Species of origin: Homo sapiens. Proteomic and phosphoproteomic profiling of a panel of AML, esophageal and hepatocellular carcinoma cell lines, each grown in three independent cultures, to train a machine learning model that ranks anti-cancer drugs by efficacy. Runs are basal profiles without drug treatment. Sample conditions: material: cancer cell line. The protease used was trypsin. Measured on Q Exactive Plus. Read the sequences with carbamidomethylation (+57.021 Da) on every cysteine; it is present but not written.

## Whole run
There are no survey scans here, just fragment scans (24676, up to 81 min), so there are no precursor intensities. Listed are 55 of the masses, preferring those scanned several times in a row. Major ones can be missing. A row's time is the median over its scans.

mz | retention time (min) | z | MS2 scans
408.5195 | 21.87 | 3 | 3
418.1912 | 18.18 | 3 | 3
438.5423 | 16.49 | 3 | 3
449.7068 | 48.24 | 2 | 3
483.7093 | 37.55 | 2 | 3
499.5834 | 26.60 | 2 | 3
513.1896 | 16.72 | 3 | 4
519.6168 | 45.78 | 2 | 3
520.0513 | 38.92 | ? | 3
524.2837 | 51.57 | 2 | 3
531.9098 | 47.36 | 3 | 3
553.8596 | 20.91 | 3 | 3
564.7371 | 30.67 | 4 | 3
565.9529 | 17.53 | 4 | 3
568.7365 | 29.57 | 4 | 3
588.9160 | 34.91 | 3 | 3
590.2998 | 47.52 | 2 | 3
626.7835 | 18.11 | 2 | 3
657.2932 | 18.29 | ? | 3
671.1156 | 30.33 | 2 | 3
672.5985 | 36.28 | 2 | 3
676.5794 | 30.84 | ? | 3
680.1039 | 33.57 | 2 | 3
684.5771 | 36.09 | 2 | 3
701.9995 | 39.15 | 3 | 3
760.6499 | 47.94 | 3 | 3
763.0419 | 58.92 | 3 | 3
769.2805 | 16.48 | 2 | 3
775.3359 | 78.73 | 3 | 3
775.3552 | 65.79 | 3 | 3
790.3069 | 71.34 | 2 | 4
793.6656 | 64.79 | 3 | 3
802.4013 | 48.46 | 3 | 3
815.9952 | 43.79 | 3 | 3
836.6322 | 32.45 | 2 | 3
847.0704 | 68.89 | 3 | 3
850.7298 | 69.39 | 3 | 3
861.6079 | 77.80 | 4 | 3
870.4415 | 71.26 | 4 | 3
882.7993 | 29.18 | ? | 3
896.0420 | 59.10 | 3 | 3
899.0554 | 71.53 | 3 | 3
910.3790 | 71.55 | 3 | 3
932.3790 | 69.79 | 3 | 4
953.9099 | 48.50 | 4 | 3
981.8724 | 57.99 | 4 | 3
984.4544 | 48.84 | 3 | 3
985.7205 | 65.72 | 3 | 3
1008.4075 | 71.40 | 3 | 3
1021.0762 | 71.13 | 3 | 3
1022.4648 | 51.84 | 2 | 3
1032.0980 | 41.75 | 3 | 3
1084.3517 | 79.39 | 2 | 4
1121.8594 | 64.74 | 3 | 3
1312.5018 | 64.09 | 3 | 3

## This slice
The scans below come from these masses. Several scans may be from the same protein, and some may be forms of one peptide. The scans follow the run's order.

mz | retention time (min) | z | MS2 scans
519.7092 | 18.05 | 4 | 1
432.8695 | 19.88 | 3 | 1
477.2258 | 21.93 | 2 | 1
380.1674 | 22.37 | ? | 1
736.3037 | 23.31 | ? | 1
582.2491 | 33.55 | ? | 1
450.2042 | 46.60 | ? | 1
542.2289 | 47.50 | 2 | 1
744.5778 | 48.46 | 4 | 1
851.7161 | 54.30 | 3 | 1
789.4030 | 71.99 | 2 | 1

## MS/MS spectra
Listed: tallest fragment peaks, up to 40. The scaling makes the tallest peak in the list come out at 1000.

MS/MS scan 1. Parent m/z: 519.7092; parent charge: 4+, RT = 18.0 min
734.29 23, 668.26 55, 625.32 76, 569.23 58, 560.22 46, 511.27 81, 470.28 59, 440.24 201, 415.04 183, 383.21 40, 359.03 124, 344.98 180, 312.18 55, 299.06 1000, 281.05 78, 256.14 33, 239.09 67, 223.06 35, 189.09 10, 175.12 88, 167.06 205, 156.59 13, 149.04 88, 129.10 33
Putative peptide: GNKHDDGTQS[+79.9663]DSENAGAHR
Confidence: weak
Alternatives: GNKHDDGT[+79.9663]QSDSENAGAHR - very weak; GNKHDDGTQSDS[+79.9663]ENAGAHR - very weak
The peaks do not settle the modification site.
From: Centrosomal protein of 170 kDa (CEP170, Q5SW79)
Peaks accounted for (top candidate): 156.59 [y2++] | 175.12 [y1] | 256.14 [y5++] | 312.18 [y2] | 383.21 [y3] | 440.24 [y4] | 511.27 [y5] | 569.23 [b11-H3PO4++] | 625.32 [y6] | 734.29 [b14-H3PO4++]

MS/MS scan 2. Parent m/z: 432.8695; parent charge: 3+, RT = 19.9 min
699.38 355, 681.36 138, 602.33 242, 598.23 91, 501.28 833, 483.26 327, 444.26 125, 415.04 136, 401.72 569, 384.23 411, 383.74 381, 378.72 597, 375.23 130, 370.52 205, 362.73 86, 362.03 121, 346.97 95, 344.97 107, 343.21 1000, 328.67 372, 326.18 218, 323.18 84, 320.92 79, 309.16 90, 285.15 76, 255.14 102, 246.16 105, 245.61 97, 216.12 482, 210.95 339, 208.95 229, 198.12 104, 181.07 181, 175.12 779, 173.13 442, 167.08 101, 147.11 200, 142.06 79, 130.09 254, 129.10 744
Putative peptide: SQSKS[+79.9663]PTGTPAR
Confidence: weak
Alternatives: S[+79.9663]QSKSPTGTPAR - very weak; SQS[+79.9663]KSPTGTPAR - very weak
The peaks do not settle the modification site.
From: Transformer-2 protein homolog alpha (TRA2A, Q13595)
Peaks accounted for (top candidate): 175.12 [y1] | 216.12 [b4++] | 246.16 [y2] | 326.18 [y3-NH3] | 343.21 [y3] | 444.26 [y4] | 483.26 [y5-H2O] | 501.28 [y5] | 598.23 [b5] | 602.33 [y6] | 681.36 [y7-H2O] | 699.38 [y7]

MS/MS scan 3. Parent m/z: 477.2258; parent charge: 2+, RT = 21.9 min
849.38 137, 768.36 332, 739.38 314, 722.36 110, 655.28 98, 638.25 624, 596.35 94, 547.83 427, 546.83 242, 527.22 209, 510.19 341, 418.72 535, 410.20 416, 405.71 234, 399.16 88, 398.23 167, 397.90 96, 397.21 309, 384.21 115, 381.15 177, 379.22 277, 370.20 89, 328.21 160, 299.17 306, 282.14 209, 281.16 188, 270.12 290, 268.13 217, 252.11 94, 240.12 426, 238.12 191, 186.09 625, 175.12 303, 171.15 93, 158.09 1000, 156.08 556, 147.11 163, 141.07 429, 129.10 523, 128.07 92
Putative peptide: NALQQENH
Confidence: very strong
From: SRA stem-loop-interacting RNA-binding protein, mitochondrial (SLIRP, Q9GZT3)
Peaks accounted for: 156.08 [y1] | 158.09 [a2] | 186.09 [b2] | 252.11 [y2-H2O] | 270.12 [y2] | 281.16 [b3-H2O] | 282.14 [b3-NH3] | 299.17 [b3] | 381.15 [y3-H2O] | 399.16 [y3] | 410.20 [b4-NH3] | 510.19 [y4-NH3] | 527.22 [y4] | 638.25 [y5-NH3] | 655.28 [y5] | 768.36 [y6]

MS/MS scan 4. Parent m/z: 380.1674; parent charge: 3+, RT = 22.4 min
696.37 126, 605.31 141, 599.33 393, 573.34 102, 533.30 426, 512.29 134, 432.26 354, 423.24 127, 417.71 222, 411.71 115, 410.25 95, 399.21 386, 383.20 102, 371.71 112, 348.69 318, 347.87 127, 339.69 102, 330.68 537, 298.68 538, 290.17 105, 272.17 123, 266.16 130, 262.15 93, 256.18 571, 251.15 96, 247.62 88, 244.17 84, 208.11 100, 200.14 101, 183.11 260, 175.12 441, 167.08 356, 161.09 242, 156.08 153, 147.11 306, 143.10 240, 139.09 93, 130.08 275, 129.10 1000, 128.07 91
Putative peptide: STSS[+79.9663]PSLHSR
Confidence: moderate
Alternatives: S[+79.9663]TSSPSLHSR - very weak; ST[+79.9663]SSPSLHSR - very weak; STS[+79.9663]SPSLHSR - very weak
The peaks do not settle the modification site.
From: Anaphase-promoting complex subunit 1 (ANAPC1, Q9H1A4)
Peaks accounted for (top candidate): 161.09 [a2] | 175.12 [y1] | 262.15 [y2] | 339.69 [y6-H2O++] | 348.69 [y6++] | 383.20 [y7-H3PO4++] | 399.21 [y3] | 512.29 [y4] | 599.33 [y5] | 696.37 [y6]

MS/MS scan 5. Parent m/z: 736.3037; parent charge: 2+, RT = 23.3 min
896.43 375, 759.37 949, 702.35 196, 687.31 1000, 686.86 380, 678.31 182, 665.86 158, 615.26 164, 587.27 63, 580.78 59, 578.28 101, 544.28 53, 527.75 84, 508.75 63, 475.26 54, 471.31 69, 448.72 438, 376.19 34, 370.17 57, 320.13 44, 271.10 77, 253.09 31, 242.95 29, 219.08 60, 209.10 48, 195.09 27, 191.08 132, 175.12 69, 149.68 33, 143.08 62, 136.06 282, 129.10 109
Putative peptide: SMTSAHGSAS[+79.9663]VNSR
Confidence: strong
Alternatives: SMTSAHGS[+79.9663]ASVNSR - very weak
The peaks do not settle the modification site.
From: Centrosomal protein of 170 kDa (CEP170, Q5SW79)
Peaks accounted for (top candidate): 175.12 [y1] | 191.08 [a2] | 195.09 [HG internal] | 209.10 [AH internal] | 219.08 [b2] | 320.13 [b3] | 376.19 [y3] | 448.72 [y9-H3PO4++] | 475.26 [y4] | 527.75 [y11-H3PO4++] | 544.28 [y5-H3PO4] | 578.28 [y12-H3PO4++] | 615.26 [b6] | 687.31 [p-H3PO4++] | 702.35 [y7-H3PO4] | 759.37 [y8-H3PO4] | 896.43 [y9-H3PO4]

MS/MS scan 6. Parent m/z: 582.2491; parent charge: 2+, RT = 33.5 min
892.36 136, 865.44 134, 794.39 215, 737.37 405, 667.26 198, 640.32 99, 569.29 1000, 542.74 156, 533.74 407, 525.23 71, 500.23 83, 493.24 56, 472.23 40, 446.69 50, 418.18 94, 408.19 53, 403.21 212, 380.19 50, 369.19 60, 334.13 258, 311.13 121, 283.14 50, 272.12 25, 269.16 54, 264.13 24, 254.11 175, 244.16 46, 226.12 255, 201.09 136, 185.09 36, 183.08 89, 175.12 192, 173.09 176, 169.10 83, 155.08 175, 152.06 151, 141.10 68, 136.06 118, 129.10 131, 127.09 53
Putative peptide: EAAGPAPS[+79.9663]PMR
Confidence: very strong
From: Cell division cycle protein 20 homolog (CDC20, Q12834)
Peaks accounted for: 127.09 [GP-CO internal] | 141.10 [PA-CO internal] | 155.08 [GP internal] | 169.10 [PA internal] | 173.09 [a2] | 175.12 [y1] | 183.08 [b2-H2O] | 201.09 [b2] | 226.12 [AGP internal] | 254.11 [b3-H2O] | 272.12 [b3] | 311.13 [b4-H2O] | 334.13 [y5++] | 369.19 [y7-H3PO4++] | 403.21 [y3] | 408.19 [b5-H2O] | 418.18 [y7++] | 446.69 [y8++] | 472.23 [y4-H3PO4] | 569.29 [y5-H3PO4] | 640.32 [y6-H3PO4] | 667.26 [y5] | 737.37 [y7-H3PO4] | 794.39 [y8-H3PO4] | 865.44 [y9-H3PO4] | 892.36 [y8]

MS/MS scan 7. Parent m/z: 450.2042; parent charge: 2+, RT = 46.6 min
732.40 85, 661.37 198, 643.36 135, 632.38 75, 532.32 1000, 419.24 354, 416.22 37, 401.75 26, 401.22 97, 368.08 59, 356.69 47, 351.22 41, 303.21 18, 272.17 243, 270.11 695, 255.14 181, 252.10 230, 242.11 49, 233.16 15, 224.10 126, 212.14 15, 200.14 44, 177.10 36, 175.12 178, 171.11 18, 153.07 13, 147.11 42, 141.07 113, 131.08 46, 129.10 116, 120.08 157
Putative peptide: S[+79.9663]AEIFPR
Confidence: very strong
From: ALK and LTK ligand 1 (ALKAL1, Q6UXT8)
Peaks accounted for: 120.08 [imm F] | 141.07 [b2-H3PO4] | 175.12 [y1] | 255.14 [y2-NH3] | 270.11 [b3-H3PO4] | 272.17 [y2] | 368.08 [b3] | 401.22 [p-H3PO4++] | 419.24 [y3] | 532.32 [y4] | 643.36 [y5-H2O] | 661.37 [y5] | 732.40 [y6]

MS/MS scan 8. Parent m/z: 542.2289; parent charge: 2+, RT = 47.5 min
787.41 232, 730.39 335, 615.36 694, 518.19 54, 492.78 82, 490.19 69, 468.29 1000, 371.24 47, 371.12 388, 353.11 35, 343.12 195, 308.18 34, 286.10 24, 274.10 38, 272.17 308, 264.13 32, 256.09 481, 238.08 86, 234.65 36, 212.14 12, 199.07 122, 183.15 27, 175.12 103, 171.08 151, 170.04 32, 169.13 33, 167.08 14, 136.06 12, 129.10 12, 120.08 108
Putative peptide: S[+79.9663]EGDFPVPR
Confidence: very strong
From: T-cell activation Rho GTPase-activating protein (TAGAP, Q8N103)
Peaks accounted for: 120.08 [imm F] | 175.12 [y1] | 199.07 [b2-H3PO4] | 234.65 [y4++] | 256.09 [b3-H3PO4] | 272.17 [y2] | 308.18 [y5++] | 371.12 [b4-H3PO4] | 371.24 [y3] | 468.29 [y4] | 518.19 [b5-H3PO4] | 615.36 [y5] | 730.39 [y6] | 787.41 [y7]

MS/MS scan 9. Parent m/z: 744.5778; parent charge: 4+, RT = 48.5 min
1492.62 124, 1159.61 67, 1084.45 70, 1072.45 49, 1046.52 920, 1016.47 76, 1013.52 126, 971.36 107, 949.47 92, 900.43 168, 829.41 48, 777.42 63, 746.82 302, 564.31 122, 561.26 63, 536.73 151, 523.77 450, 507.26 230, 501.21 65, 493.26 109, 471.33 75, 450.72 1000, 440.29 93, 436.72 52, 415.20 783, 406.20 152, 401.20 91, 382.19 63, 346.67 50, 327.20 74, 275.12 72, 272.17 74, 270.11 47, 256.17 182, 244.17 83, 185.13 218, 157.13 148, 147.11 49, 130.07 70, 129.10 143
Putative peptide: LAALALAS[+79.9663]SENSSSTPEECEEMSEKPK
Confidence: very weak
Alternatives: LAALALASS[+79.9663]ENSSSTPEECEEMSEKPK - very weak; LAALALASSENSSST[+79.9663]PEECEEMSEKPK - very weak; LAALALASSENS[+79.9663]SSTPEECEEMSEKPK - very weak
The peaks do not settle the modification site.
From: Nucleolar protein 56 (NOP56, O00567), if the peptide is right
Peaks accounted for (top candidate): 129.10 [y1-H2O] | 147.11 [y1] | 157.13 [a2] | 185.13 [b2] | 244.17 [y2] | 256.17 [b3] | 440.29 [b5] | 746.82 [y12++] | 1492.62 [y12]

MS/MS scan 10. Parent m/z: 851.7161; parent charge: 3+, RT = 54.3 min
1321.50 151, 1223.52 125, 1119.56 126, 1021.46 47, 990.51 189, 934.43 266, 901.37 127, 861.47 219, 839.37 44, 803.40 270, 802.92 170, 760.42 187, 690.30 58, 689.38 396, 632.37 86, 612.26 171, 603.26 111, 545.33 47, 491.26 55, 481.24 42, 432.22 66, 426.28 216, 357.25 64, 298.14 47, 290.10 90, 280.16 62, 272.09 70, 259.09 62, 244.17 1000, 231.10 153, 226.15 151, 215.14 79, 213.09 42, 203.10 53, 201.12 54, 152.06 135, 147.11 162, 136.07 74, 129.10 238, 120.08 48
Putative peptide: SFS[+79.9663]KEELMSSDLEETAGSTSIPK
Confidence: weak
Alternatives: S[+79.9663]FSKEELMSSDLEETAGSTSIPK - weak
The peaks do not settle the modification site.
From: Nucleolar protein 56 (NOP56, O00567)
Peaks accounted for (top candidate): 120.08 [imm F] | 129.10 [y1-H2O] | 147.11 [y1] | 201.12 [SI internal] | 203.10 [ET-CO internal] | 213.09 [ET-H2O internal] | 226.15 [y2-H2O] | 231.10 [ET internal] | 244.17 [y2] | 259.09 [EE internal] | 272.09 [SSD-H2O internal] | 290.10 [SSD internal] | 357.25 [y3] | 426.28 [y4-H2O] | 432.22 [b4-H3PO4] | 545.33 [y5] | 612.26 [b11-H3PO4++] | 632.37 [y6] | 689.38 [y7] | 760.42 [y8] | 861.47 [y9] | 901.37 [b7] | 934.43 [b8-H3PO4] | 990.51 [y10] | 1021.46 [b9-H3PO4] | 1119.56 [y11] | 1223.52 [b11-H3PO4] | 1321.50 [b11]

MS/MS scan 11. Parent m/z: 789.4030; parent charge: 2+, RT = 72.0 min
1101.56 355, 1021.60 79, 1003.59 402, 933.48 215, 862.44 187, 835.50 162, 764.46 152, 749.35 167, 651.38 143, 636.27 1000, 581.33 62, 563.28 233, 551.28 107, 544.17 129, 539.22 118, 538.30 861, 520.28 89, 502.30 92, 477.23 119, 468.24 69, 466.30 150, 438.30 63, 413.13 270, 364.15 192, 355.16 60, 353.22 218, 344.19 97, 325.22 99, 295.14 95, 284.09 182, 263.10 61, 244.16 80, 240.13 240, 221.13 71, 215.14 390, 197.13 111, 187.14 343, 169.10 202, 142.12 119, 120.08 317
Putative peptide: LTFDPAALLPGAS[+79.9663]PK
Confidence: very strong
From: CapZ-interacting protein (RCSD1, Q6JBY9)
Peaks accounted for: 120.08 [imm F] | 187.14 [a2] | 197.13 [b2-H2O] | 215.14 [b2] | 240.13 [PAA internal] | 244.16 [y2] | 263.10 [FD internal] | 344.19 [b3-H2O] | 353.22 [PAAL internal] | 355.16 [DPAA internal] | 364.15 [TFD internal] | 466.30 [PAALL internal] | 477.23 [b4] | 502.30 [y11-H3PO4++] | 538.30 [y6-H3PO4] | 539.22 [y5] | 551.28 [y11++] | 636.27 [y6] | 651.38 [y7-H3PO4] | 749.35 [y7] | 764.46 [y8-H3PO4] | 835.50 [y9-H3PO4] | 862.44 [y8] | 933.48 [y9] | 1003.59 [y11-H3PO4] | 1101.56 [y11]

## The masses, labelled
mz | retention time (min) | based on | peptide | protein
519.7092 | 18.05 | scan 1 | GNKHDDGTQS[+79.9663]DSENAGAHR (site uncertain) | CEP170
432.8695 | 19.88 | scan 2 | SQSKS[+79.9663]PTGTPAR (site uncertain) | TRA2A
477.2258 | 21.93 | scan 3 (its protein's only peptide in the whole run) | NALQQENH | SLIRP (rests on one peptide)
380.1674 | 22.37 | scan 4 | STSS[+79.9663]PSLHSR (site uncertain) | ANAPC1
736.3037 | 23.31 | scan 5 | SMTSAHGSAS[+79.9663]VNSR (site uncertain) | CEP170
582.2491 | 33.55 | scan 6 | EAAGPAPS[+79.9663]PMR | CDC20
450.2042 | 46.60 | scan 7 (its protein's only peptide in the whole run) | S[+79.9663]AEIFPR | ALKAL1 (rests on one peptide)
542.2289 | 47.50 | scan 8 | S[+79.9663]EGDFPVPR | TAGAP
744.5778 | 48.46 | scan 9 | LAALALAS[+79.9663]SENSSSTPEECEEMSEKPK (only a guess) | NOP56, if the peptide is right
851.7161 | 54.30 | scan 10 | SFS[+79.9663]KEELMSSDLEETAGSTSIPK (site uncertain) | NOP56
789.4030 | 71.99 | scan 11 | LTFDPAALLPGAS[+79.9663]PK | RCSD1

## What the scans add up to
- Scans 1 and 5: 2 peptides of Centrosomal protein of 170 kDa (CEP170, Q5SW79). These scans cover residues 370-388 and 1216-1229 of its 1584 residues.